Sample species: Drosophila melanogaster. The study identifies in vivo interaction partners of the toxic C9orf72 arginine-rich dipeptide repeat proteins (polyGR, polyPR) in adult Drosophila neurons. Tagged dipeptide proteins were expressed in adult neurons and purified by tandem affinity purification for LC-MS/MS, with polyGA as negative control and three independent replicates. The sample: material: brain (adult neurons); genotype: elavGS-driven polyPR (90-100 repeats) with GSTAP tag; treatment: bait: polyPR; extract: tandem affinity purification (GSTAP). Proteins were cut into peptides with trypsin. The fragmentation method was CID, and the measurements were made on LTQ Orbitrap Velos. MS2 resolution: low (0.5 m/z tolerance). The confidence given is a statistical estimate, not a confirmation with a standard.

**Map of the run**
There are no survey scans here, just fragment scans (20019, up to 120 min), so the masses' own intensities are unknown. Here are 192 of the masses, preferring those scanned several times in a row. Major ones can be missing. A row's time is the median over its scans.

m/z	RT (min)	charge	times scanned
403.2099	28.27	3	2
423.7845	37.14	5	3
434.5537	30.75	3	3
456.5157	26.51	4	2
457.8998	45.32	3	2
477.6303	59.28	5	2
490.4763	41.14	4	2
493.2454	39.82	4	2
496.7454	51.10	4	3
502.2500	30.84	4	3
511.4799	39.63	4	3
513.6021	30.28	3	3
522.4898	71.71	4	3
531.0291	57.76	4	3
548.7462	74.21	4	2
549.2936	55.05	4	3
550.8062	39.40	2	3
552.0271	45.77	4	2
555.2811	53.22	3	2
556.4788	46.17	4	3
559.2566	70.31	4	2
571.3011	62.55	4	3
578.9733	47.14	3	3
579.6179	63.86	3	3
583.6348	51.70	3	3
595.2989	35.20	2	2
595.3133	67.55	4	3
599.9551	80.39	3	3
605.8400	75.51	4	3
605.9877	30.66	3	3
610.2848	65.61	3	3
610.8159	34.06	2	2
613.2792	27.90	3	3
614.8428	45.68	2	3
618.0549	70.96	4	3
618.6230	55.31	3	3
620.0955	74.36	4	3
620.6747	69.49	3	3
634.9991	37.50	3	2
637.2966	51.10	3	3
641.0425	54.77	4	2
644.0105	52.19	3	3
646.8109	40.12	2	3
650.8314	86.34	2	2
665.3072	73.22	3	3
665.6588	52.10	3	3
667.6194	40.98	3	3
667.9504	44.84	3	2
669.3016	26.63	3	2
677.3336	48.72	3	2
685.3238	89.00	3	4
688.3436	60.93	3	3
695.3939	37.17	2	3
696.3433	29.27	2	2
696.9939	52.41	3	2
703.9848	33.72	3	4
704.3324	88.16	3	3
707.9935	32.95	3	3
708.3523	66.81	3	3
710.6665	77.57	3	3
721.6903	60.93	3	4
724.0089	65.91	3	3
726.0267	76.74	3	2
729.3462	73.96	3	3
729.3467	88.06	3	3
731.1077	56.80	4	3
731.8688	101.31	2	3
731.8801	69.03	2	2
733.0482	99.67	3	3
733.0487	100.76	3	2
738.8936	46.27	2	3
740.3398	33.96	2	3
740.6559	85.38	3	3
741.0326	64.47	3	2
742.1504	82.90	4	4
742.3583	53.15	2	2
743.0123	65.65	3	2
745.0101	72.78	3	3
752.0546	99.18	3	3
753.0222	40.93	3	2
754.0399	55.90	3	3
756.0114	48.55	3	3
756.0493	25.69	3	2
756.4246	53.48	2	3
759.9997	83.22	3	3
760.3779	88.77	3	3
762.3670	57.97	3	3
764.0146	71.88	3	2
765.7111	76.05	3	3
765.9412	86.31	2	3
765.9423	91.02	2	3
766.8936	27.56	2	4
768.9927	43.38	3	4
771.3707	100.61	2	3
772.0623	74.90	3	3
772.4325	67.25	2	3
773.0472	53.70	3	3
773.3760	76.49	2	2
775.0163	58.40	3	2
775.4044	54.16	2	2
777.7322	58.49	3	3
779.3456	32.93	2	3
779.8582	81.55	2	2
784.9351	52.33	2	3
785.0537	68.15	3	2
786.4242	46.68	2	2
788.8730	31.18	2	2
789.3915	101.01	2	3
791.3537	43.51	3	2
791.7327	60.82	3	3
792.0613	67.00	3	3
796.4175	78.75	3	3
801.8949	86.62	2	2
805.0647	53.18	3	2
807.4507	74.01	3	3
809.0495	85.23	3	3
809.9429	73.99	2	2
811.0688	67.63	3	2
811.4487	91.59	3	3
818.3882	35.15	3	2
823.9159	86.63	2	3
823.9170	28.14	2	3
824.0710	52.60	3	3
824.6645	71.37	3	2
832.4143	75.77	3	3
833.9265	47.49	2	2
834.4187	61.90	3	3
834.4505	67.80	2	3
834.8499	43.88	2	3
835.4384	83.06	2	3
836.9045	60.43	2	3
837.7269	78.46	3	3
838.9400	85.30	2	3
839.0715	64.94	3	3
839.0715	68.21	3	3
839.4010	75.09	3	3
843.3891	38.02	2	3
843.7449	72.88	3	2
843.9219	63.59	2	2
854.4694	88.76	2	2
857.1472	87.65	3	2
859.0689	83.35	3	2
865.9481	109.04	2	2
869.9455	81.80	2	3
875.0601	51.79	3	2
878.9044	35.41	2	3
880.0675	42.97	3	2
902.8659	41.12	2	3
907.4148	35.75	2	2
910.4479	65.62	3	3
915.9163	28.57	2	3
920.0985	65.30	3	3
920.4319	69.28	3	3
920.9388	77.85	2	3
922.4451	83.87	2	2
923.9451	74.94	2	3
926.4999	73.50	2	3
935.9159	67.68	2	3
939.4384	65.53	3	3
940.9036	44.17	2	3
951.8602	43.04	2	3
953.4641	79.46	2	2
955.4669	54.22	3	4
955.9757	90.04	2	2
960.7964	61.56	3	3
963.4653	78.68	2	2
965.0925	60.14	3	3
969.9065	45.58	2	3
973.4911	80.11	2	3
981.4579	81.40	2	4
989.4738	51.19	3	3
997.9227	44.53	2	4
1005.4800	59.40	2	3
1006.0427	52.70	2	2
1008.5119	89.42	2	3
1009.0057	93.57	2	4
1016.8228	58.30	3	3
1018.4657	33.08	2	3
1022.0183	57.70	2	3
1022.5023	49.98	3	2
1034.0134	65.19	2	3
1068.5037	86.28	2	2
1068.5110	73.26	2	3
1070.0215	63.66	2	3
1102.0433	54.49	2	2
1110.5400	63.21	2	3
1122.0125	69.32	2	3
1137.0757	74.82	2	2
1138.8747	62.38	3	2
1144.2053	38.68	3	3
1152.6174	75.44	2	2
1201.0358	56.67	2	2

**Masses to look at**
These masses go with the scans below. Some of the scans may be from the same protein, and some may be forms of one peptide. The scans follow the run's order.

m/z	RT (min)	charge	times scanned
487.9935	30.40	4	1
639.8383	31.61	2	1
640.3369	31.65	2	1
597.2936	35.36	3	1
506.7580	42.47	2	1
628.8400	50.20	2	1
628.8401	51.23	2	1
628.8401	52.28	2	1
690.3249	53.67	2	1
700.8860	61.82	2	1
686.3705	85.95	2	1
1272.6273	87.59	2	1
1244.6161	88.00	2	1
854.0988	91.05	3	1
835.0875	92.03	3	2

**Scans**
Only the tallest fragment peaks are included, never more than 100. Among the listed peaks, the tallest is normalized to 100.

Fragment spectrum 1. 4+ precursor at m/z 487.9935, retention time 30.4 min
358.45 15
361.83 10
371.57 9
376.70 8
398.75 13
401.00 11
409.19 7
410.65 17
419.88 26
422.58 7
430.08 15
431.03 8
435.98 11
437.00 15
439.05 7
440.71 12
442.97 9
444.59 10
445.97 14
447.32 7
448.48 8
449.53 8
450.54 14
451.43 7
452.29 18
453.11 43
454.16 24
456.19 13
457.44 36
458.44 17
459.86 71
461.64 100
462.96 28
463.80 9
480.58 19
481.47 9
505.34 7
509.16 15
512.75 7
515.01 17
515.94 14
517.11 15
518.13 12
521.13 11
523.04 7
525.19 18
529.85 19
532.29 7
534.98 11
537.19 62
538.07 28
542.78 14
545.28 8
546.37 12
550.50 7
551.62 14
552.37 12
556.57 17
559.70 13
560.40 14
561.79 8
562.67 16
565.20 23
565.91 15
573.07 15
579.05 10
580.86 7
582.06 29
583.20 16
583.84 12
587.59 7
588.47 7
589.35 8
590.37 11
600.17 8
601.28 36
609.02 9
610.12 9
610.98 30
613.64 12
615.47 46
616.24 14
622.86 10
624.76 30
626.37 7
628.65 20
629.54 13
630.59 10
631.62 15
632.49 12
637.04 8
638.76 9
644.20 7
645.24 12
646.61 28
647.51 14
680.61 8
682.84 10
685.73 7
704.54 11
Assignment: unassigned

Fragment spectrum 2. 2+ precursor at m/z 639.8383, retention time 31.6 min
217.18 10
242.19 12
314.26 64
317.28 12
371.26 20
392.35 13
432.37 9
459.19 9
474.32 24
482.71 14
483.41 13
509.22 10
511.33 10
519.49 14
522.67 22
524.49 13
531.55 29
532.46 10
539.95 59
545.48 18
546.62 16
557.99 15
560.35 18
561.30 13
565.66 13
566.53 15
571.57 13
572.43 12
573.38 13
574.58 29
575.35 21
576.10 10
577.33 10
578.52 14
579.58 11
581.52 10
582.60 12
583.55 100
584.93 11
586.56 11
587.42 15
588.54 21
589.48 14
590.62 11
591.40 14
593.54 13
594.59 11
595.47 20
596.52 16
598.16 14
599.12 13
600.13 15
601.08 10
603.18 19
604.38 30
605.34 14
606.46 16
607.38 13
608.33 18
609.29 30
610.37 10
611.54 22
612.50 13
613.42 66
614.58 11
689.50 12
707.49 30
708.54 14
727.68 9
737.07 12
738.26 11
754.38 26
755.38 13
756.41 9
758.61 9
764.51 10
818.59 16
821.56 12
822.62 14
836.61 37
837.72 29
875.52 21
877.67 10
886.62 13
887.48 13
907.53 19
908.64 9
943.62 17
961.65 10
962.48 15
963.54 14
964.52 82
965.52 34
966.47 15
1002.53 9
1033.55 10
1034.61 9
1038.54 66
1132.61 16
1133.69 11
Assignment: ISNQEFKDAVK (prob. 0.99)
Protein: GH15296p (Scp1, Q8MSI2)
Fragment ions:
317.28: y3
432.37: y4
539.95: y9++
560.35: y5
583.55: y10++
707.49: y6
708.54: y6 M+1
836.61: y7
962.48: b8
964.52: y8
965.52: y8 M+1
1033.55: b9
1132.61: b10
1133.69: b10 M+1

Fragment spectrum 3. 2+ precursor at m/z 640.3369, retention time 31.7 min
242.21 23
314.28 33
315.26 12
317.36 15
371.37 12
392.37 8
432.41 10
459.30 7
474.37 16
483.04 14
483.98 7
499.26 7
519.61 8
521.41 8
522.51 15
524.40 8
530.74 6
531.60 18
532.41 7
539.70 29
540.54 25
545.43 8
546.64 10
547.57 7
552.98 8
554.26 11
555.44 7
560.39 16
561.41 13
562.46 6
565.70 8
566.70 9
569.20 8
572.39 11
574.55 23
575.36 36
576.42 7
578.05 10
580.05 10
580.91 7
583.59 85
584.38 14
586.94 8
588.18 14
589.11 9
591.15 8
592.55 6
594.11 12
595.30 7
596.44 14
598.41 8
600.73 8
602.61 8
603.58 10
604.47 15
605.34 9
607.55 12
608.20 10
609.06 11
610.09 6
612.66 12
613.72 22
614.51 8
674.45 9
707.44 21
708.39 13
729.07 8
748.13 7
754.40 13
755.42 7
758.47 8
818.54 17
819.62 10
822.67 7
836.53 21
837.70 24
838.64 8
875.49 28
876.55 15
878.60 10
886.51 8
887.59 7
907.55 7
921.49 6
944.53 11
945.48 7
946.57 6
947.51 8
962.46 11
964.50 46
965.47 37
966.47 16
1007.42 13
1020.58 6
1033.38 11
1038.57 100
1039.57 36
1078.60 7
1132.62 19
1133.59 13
Assignment: ISNQEFKDAVK via the M+1 peak (prob. 0.99)
Protein: GH15296p (Scp1, Q8MSI2)
Fragment ions:
317.36: y3
432.41: y4
483.04: y8++
554.26: b5-H2O
560.39: y5
572.39: b5
583.59: y10++
707.44: y6
836.53: y7
944.53: b8-H2O
947.51: y8-NH3
962.46: b8
964.50: y8
1078.60: y9
1132.62: b10
1133.59: b10 M+1

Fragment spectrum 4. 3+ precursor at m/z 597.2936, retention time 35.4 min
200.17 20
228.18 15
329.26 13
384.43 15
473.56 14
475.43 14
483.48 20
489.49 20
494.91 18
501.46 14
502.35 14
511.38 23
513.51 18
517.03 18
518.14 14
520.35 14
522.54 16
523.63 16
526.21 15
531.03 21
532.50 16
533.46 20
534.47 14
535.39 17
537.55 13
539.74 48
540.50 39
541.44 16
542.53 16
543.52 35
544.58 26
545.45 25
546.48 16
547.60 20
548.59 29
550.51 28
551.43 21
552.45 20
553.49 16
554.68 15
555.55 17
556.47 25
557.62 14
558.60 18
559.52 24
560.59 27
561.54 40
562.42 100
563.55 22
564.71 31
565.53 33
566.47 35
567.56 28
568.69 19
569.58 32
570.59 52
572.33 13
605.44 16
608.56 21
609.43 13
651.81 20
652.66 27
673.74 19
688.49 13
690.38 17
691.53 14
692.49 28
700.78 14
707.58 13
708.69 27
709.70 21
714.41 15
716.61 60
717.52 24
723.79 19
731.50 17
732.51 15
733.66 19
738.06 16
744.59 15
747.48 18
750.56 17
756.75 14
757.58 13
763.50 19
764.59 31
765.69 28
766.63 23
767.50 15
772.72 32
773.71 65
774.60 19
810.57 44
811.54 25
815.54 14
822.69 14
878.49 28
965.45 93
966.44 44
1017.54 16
Assignment: RSDESTPATADDGLARK (prob. 0.70) or anything else (prob. 0.30)
Protein: RE53092p (CG1143, Q32KE4), if the peptide is right
Fragment ions:
566.47: b11++
608.56: y12++
651.81: y13++
716.61: y14++
744.59: b15++
773.71: y15++
1017.54: y10

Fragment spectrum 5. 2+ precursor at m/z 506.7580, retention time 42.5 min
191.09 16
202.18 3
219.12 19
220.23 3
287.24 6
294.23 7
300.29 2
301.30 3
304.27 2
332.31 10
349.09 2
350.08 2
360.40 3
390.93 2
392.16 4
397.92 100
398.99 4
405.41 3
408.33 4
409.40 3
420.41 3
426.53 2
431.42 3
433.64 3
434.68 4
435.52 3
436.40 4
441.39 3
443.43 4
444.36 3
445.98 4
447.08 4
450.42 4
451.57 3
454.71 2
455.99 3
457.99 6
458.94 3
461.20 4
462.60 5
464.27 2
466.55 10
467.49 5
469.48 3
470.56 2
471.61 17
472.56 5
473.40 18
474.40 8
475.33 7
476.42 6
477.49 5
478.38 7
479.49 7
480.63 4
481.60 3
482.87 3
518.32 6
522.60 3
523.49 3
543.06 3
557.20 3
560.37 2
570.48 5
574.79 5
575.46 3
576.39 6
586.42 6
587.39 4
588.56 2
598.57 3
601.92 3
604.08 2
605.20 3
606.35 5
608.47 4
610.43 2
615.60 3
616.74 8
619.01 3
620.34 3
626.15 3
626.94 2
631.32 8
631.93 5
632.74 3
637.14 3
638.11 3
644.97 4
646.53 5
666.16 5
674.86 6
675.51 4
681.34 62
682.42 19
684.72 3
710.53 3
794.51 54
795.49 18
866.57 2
Assignment: AFIE(+57.02)SNFK (prob. 0.75) or anything else (prob. 0.25)
Protein: GH15296p (Scp1, Q8MSI2), if the peptide is right
Fragment ions:
191.09: a2
219.12: b2
294.23: y2
304.27: a3
332.31: b3
397.92: y6++
408.33: y3
471.61: y7++
518.32: b4
681.34: y5
682.42: y5 M+1
794.51: y6
795.49: y6 M+1

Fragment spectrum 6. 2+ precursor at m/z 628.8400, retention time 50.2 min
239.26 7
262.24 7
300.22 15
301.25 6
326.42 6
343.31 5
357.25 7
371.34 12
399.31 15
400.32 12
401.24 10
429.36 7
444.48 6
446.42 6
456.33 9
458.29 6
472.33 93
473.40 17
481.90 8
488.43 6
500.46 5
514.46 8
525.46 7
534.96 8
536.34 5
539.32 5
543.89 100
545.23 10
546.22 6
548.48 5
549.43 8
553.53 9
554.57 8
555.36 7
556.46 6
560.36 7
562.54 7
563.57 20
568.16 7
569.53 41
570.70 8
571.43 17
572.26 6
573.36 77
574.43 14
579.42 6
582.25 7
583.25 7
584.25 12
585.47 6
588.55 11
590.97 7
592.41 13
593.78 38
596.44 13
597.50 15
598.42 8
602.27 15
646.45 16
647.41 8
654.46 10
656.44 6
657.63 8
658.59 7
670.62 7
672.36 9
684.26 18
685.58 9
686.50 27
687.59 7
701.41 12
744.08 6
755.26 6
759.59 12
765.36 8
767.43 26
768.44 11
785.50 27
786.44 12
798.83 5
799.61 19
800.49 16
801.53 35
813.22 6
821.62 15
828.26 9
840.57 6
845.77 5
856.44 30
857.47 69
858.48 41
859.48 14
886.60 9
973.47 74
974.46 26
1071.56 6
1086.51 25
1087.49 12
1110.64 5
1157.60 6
Assignment: VAIDD(+57.02)ITPIDK (prob. 0.55) or VAID(+57.02)DITPIDK (prob. 0.15) or anything else (prob. 0.30)
Protein: GH15296p (Scp1, Q8MSI2), if the peptide is right
Fragment ions for the leading candidate:
262.24: y2
357.25: y3-H2O
371.34: a4
399.31: b4
472.33: y4
473.40: y4 M+1
543.89: y9++
571.43: b5
572.26: b5 M+1
573.36: y5
574.43: y5 M+1
656.44: a6
684.26: b6
686.50: y6
687.59: y6 M+1
767.43: b7-H2O
768.44: b7-H2O M+1
785.50: b7
786.44: b7 M+1
840.57: y7-H2O
858.48: y7
859.48: y7 M+1
973.47: y8
974.46: y8 M+1
1086.51: y9
1087.49: y9 M+1
1110.64: b10
1157.60: y10

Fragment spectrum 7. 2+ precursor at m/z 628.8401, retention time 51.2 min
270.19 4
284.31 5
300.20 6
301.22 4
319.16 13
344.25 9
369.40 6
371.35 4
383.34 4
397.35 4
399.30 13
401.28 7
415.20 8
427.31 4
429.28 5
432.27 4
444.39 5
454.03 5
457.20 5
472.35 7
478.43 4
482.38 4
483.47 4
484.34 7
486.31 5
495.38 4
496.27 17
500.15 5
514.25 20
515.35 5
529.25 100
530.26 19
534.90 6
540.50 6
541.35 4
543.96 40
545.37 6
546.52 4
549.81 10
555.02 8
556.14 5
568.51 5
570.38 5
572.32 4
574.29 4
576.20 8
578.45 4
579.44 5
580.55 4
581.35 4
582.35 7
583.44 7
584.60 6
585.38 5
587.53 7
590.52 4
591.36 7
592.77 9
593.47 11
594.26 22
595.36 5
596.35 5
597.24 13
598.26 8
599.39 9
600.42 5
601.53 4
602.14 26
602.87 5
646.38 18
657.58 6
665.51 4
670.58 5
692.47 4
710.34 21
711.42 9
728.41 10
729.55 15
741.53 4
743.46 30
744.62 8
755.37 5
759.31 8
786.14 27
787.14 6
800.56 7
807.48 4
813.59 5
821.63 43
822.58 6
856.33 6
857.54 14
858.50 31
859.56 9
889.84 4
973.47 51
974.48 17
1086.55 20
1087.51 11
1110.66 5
Assignment: VAIDDITPID(+57.02)K (prob. 0.90)
Protein: GH15296p (Scp1, Q8MSI2)
Fragment ions:
284.31: b3
319.16: y2
399.30: b4
415.20: y3-NH3
432.27: y3
486.31: a5
496.27: b5-H2O
514.25: b5
515.35: b5 M+1
529.25: y4
530.26: y4 M+1
543.96: y9++
599.39: a6
710.34: b7-H2O
711.42: b7-H2O M+1
728.41: b7
743.46: y6
744.62: y6 M+1
807.48: b8-H2O
858.50: y7
859.56: y7 M+1
973.47: y8
974.48: y8 M+1
1086.55: y9
1087.51: y9 M+1
1110.66: b10

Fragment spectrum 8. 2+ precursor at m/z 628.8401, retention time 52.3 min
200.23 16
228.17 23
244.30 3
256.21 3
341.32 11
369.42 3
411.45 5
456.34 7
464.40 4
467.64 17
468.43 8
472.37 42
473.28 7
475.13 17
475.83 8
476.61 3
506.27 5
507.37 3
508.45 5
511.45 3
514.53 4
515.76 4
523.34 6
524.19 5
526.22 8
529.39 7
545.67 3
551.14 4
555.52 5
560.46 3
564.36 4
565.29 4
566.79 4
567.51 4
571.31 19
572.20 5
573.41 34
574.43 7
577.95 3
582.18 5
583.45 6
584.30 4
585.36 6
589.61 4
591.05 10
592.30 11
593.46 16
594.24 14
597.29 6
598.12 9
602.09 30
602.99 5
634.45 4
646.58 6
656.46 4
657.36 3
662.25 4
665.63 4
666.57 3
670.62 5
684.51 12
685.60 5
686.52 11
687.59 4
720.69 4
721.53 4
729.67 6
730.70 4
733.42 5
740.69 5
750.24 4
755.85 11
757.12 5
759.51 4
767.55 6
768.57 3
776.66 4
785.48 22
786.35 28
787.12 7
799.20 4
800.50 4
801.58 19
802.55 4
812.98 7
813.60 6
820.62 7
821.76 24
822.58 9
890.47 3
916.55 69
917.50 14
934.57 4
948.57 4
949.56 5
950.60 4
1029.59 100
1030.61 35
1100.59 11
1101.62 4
Assignment: (+57.02)-VAIDDITPIDK (prob. 0.80) or anything else (prob. 0.20)
Protein: GH15296p (Scp1, Q8MSI2), if the peptide is right
Fragment ions:
200.23: a2
228.17: b2
341.32: b3
456.34: b4
472.37: y4
473.28: y4 M+1
571.31: b5
572.20: b5 M+1
573.41: y5
574.43: y5 M+1
656.46: a6
684.51: b6
685.60: b6 M+1
686.52: y6
687.59: y6 M+1
767.55: b7-H2O
768.57: b7-H2O M+1
785.48: b7
801.58: y7
802.55: y7 M+1
916.55: y8
917.50: y8 M+1
1029.59: y9
1030.61: y9 M+1
1100.59: y10
1101.62: y10 M+1

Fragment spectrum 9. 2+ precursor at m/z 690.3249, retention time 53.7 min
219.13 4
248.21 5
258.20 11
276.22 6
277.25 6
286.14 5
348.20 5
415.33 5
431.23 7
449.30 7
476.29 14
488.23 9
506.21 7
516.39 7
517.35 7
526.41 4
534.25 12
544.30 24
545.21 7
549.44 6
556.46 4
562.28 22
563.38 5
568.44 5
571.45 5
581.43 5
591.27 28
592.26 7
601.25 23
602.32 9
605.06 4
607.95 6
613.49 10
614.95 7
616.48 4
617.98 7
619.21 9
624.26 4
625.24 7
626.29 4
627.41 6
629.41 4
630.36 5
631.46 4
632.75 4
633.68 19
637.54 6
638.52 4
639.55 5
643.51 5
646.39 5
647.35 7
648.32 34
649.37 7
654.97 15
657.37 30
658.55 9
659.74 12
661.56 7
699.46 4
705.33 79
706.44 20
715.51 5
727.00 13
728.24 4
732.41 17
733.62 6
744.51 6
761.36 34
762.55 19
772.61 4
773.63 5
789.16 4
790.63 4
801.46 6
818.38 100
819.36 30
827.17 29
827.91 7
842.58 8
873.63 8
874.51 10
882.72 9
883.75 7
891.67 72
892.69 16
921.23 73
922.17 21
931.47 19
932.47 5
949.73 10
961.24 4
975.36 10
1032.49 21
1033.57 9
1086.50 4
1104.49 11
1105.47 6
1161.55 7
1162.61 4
Assignment: not identified

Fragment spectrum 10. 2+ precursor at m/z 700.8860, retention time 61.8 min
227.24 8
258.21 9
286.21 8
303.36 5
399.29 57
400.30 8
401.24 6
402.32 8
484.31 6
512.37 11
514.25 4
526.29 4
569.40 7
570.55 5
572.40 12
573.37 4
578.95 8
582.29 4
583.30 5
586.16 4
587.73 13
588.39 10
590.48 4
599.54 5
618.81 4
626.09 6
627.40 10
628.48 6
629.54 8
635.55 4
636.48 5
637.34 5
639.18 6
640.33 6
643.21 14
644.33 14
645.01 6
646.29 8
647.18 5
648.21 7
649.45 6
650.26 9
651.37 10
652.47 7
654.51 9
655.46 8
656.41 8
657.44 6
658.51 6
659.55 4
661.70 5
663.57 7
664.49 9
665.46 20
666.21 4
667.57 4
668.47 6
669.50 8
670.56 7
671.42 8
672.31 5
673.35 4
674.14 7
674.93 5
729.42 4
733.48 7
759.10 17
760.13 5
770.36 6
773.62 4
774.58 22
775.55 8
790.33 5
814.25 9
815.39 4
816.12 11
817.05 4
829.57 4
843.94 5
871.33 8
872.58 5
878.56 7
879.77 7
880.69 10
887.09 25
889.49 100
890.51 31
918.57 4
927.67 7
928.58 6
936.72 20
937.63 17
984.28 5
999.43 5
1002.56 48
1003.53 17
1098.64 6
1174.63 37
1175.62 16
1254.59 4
Assignment: LLD(+57.02)IDSDGIVGVK (prob. 0.90)
Protein: GH15296p (Scp1, Q8MSI2)
Fragment ions:
227.24: b2
286.21: y3-NH3
303.36: y3
399.29: b3
400.30: b3 M+1
402.32: y4
484.31: a4
512.37: b4
572.40: y6
573.37: y6 M+1
578.95: y11-H2O++
627.40: b5
644.33: y12++
669.50: y7-H2O
774.58: y8
775.55: y8 M+1
829.57: b7
889.49: y9
890.51: y9 M+1
1002.56: y10
1003.53: y10 M+1
1098.64: b10
1174.63: y11
1175.62: y11 M+1

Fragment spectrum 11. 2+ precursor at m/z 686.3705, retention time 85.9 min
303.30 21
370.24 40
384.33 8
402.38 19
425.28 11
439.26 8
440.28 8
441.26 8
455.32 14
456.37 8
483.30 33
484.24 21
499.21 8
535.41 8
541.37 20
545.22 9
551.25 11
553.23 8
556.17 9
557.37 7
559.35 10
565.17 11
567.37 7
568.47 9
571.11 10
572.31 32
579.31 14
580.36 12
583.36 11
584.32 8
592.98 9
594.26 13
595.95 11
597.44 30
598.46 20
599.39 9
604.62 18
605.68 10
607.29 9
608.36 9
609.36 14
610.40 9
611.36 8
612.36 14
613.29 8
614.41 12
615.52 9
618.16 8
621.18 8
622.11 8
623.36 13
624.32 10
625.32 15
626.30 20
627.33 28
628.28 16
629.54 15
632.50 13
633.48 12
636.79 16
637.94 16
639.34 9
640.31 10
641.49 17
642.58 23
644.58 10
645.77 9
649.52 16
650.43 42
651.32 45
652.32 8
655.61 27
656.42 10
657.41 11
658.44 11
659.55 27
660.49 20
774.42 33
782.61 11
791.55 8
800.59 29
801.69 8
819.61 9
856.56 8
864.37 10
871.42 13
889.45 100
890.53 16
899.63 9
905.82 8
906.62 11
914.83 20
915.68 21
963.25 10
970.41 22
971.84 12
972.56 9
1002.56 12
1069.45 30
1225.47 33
Against scan 10, this peptide measures about 29.03 Da lighter. Recurring here: that scan's y3, y4, y6, y8, y9 and y10. Moved by the same mass: scan 10's b3 to 370.24, b4 to 483.30, b10 to 1069.45.
Assignment: (+27.99)-LLDIDSDGIVGVK (prob. 0.90)
Protein: GH15296p (Scp1, Q8MSI2)
Fragment ions:
303.30: y3
370.24: b3
384.33: y4-H2O
402.38: y4
455.32: a4
483.30: b4
572.31: y6
774.42: y8
889.45: y9
890.53: y9 M+1
970.41: b9
1002.56: y10
1069.45: b10
1225.47: b12

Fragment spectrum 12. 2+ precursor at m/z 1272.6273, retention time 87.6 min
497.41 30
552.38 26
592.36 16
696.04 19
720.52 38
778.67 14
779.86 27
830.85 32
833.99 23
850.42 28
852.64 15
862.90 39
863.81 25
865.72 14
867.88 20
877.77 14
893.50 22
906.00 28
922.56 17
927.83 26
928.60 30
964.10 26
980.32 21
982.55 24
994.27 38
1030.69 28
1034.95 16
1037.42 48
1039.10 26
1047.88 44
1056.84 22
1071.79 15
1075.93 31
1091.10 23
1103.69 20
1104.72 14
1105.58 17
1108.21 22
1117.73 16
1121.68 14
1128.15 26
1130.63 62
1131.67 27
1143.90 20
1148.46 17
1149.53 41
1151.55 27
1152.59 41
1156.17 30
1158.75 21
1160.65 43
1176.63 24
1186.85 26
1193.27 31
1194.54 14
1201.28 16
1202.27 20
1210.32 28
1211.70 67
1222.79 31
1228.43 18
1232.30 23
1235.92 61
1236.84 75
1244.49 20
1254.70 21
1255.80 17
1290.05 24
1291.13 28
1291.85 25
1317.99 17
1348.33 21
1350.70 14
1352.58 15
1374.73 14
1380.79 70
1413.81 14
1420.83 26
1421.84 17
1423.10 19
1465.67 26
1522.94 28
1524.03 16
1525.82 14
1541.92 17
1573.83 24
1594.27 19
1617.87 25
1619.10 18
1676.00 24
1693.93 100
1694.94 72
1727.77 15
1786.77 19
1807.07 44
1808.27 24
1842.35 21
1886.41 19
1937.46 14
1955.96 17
Assignment: ELYGQFLGNTADNH(+57.02)PAVNLFGPL (prob. 0.75) or anything else (prob. 0.25)
Protein: GH15296p (Scp1, Q8MSI2), if the peptide is right
Fragment ions:
720.52: b6-H2O
830.85: y8
927.83: y9
1103.69: y10-H2O
1104.72: y10-H2O M+1
1105.58: b10-H2O
1121.68: y10
1235.92: y11
1291.85: b12-H2O
1350.70: y12
1522.94: y14
1524.03: y14 M+1
1617.87: b14
1676.00: y16-H2O
1693.93: y16
1694.94: y16 M+1
1807.07: y17

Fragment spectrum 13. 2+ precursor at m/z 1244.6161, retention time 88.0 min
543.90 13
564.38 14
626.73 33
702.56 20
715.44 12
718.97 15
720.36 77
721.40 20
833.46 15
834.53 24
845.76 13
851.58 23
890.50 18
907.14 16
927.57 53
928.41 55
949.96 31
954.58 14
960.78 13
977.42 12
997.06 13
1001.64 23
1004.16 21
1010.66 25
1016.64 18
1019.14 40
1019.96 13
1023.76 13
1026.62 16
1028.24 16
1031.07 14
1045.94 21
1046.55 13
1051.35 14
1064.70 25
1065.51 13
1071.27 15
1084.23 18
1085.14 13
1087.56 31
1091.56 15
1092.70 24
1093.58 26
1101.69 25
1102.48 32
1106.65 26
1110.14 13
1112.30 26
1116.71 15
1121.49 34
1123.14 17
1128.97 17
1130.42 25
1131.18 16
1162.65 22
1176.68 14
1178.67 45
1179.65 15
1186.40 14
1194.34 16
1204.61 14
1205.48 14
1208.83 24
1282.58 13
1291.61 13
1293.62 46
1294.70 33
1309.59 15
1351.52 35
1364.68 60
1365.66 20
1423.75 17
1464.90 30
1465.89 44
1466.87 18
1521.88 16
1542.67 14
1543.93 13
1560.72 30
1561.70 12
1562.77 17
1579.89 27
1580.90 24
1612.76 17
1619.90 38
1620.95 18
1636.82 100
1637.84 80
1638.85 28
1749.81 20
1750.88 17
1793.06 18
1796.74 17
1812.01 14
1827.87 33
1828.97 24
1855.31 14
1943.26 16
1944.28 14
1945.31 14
Assignment: ELYGQFLGNTADNHPAVNLFGPL via the M+1 peak (prob. 0.95) or ELYGQFLGNTADNHPAVN(+0.98)LFGPL (prob. 0.05)
Protein: GH15296p (Scp1, Q8MSI2)
Fragment ions for the leading candidate:
720.36: b6-H2O
833.46: b7-H2O
851.58: b7
890.50: b8-H2O
927.57: y9
1046.55: y10-H2O
1064.70: y10
1065.51: y10 M+1
1123.14: y21++
1176.68: b11-H2O
1178.67: y11
1291.61: b12-H2O
1293.62: y12
1294.70: y12 M+1
1309.59: b12
1364.68: y13
1365.66: y13 M+1
1423.75: b13
1465.89: y14
1466.87: y14 M+1
1542.67: b14-H2O
1560.72: b14
1561.70: b14 M+1
1562.77: y15-NH3
1579.89: y15
1580.90: y15 M+1
1636.82: y16
1637.84: y16 M+1
1749.81: y17
1750.88: y17 M+1
1827.87: b17
1828.97: b17 M+1

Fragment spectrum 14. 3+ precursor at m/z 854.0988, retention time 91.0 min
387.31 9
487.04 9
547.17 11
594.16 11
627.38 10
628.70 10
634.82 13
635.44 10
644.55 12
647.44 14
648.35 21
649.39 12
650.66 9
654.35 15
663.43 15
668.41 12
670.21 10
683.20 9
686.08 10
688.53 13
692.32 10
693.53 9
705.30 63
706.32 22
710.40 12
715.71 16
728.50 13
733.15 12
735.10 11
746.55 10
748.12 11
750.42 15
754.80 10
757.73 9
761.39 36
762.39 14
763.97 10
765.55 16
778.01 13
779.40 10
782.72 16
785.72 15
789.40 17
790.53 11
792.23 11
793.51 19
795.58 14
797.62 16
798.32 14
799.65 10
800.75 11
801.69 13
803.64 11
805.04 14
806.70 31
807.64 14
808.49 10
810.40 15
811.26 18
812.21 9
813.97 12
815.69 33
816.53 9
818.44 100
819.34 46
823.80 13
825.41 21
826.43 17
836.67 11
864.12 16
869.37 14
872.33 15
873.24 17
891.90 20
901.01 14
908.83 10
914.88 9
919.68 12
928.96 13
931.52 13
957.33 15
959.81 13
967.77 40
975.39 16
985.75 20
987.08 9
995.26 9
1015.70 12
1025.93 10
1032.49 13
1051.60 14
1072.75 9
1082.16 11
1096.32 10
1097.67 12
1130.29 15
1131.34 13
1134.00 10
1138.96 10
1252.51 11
Assignment: VAIDDITPIDKAFETLLND(+57.02)EDR (prob. 0.25) or VAIDDITPIDKAFETLLNDE(+57.02)DR (prob. 0.25) or VAIDDITPIDKAFETLLNDED(+57.02)R (prob. 0.20) or anything else (prob. 0.30)
Protein: GH15296p (Scp1, Q8MSI2), if the peptide is right
Fragment ions for the leading candidate:
627.38: b6
705.30: y5
706.32: y5 M+1
710.40: b7-H2O
728.50: b7
806.70: b15-H2O++
815.69: b15++
818.44: y6
819.34: y6 M+1
825.41: b8
931.52: y7
967.77: y16++
985.75: b18++
1032.49: y8

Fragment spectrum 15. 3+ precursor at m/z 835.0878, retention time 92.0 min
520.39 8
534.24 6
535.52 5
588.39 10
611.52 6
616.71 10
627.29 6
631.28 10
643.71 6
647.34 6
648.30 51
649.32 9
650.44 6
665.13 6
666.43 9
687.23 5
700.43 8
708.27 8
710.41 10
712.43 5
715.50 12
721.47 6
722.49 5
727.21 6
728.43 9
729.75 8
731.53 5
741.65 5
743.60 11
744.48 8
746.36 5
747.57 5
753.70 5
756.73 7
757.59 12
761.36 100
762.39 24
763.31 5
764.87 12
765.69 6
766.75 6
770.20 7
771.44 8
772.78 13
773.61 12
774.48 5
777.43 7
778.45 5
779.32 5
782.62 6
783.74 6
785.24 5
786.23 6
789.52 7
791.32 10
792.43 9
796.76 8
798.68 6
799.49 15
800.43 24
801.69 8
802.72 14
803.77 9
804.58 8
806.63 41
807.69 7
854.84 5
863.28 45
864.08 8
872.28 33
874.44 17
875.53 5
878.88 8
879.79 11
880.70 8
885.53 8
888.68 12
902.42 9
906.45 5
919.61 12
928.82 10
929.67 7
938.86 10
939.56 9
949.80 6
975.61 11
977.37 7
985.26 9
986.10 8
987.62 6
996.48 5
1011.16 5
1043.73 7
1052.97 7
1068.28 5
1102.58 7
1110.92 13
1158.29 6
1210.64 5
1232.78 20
Assignment: VAIDDITPIDKAFETLLNDEDR (prob. 0.99)
Protein: GH15296p (Scp1, Q8MSI2)
Fragment ions:
534.24: y4
631.28: y5-NH3
648.30: y5
649.32: y5 M+1
700.43: b13++ or a7
710.41: b7-H2O
728.43: b7
761.36: y6
762.39: y6 M+1
764.87: b14++
806.63: b15-H2O++
863.28: b16-H2O++
872.28: b16++
874.44: y7
875.53: y7 M+1
888.68: y15++
919.61: b17-H2O++
928.82: b17++
975.61: y8
1110.92: y19++

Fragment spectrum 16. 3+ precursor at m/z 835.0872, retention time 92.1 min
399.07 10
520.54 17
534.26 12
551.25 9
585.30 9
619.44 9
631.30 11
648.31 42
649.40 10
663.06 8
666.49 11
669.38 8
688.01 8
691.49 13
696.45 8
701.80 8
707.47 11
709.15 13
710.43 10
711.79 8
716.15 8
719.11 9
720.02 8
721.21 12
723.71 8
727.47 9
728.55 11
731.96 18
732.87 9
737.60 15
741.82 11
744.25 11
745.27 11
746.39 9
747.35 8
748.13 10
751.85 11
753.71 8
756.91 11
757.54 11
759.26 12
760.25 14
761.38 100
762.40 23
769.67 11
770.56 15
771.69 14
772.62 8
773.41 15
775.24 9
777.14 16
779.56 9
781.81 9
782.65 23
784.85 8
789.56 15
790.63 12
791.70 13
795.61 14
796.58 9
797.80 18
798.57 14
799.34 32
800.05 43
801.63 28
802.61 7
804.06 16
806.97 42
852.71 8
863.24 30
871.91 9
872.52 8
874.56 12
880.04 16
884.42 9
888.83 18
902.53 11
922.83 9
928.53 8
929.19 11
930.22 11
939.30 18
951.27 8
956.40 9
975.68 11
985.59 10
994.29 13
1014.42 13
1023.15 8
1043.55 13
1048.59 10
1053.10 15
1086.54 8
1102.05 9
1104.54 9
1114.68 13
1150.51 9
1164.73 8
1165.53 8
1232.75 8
Same precursor as scan 15 and at about the same time. Shared peaks include that scan's b7, b17++, y4, y5, y6, y7 and y8.
Assignment: VAIDDITPIDKAFETLLNDEDR (prob. 0.99)
Protein: GH15296p (Scp1, Q8MSI2)
Fragment ions:
534.26: y4
648.31: y5
649.40: y5 M+1
710.43: b7-H2O
728.55: b7
761.38: y6
762.40: y6 M+1
863.24: b16-H2O++
874.56: y7
928.53: b17++
939.30: y16++
975.68: y8
985.59: b18++
1053.10: y18++
1104.54: y9
1164.73: b11-NH3

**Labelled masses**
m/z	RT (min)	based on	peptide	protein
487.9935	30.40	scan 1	unknown	-
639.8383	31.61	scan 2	ISNQEFKDAVK	Scp1
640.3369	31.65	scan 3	ISNQEFKDAVK via the M+1 peak	Scp1
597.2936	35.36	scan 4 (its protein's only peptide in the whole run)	RSDESTPATADDGLARK (uncertain)	RE53092p (Q32KE4), if the peptide is right (rests on one peptide)
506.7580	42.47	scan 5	AFIE(+57.02)SNFK (uncertain)	Scp1, if the peptide is right
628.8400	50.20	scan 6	VAIDD(+57.02)ITPIDK (uncertain)	Scp1, if the peptide is right
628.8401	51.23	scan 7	VAIDDITPID(+57.02)K	Scp1
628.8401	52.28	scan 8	(+57.02)-VAIDDITPIDK (uncertain)	Scp1, if the peptide is right
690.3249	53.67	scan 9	unknown	-
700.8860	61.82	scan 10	LLD(+57.02)IDSDGIVGVK	Scp1
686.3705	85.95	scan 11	(+27.99)-LLDIDSDGIVGVK	Scp1
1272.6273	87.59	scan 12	ELYGQFLGNTADNH(+57.02)PAVNLFGPL (uncertain)	Scp1, if the peptide is right
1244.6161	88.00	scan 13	ELYGQFLGNTADNHPAVNLFGPL via the M+1 peak	Scp1
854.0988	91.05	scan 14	VAIDDITPIDKAFETLLND(+57.02)EDR (only a guess)	Scp1, if the peptide is right
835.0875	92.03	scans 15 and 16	VAIDDITPIDKAFETLLNDEDR	Scp1

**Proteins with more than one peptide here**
- Scans 2, 3, 7, 10, 11, 13, 15 and 16: 5 peptides of GH15296p (Scp1, Q8MSI2). These scans cover residues 77-87, 112-124, 134-155 and 167-189 of its 189 residues. Scans 5, 6, 8, 12 and 14 may belong here too.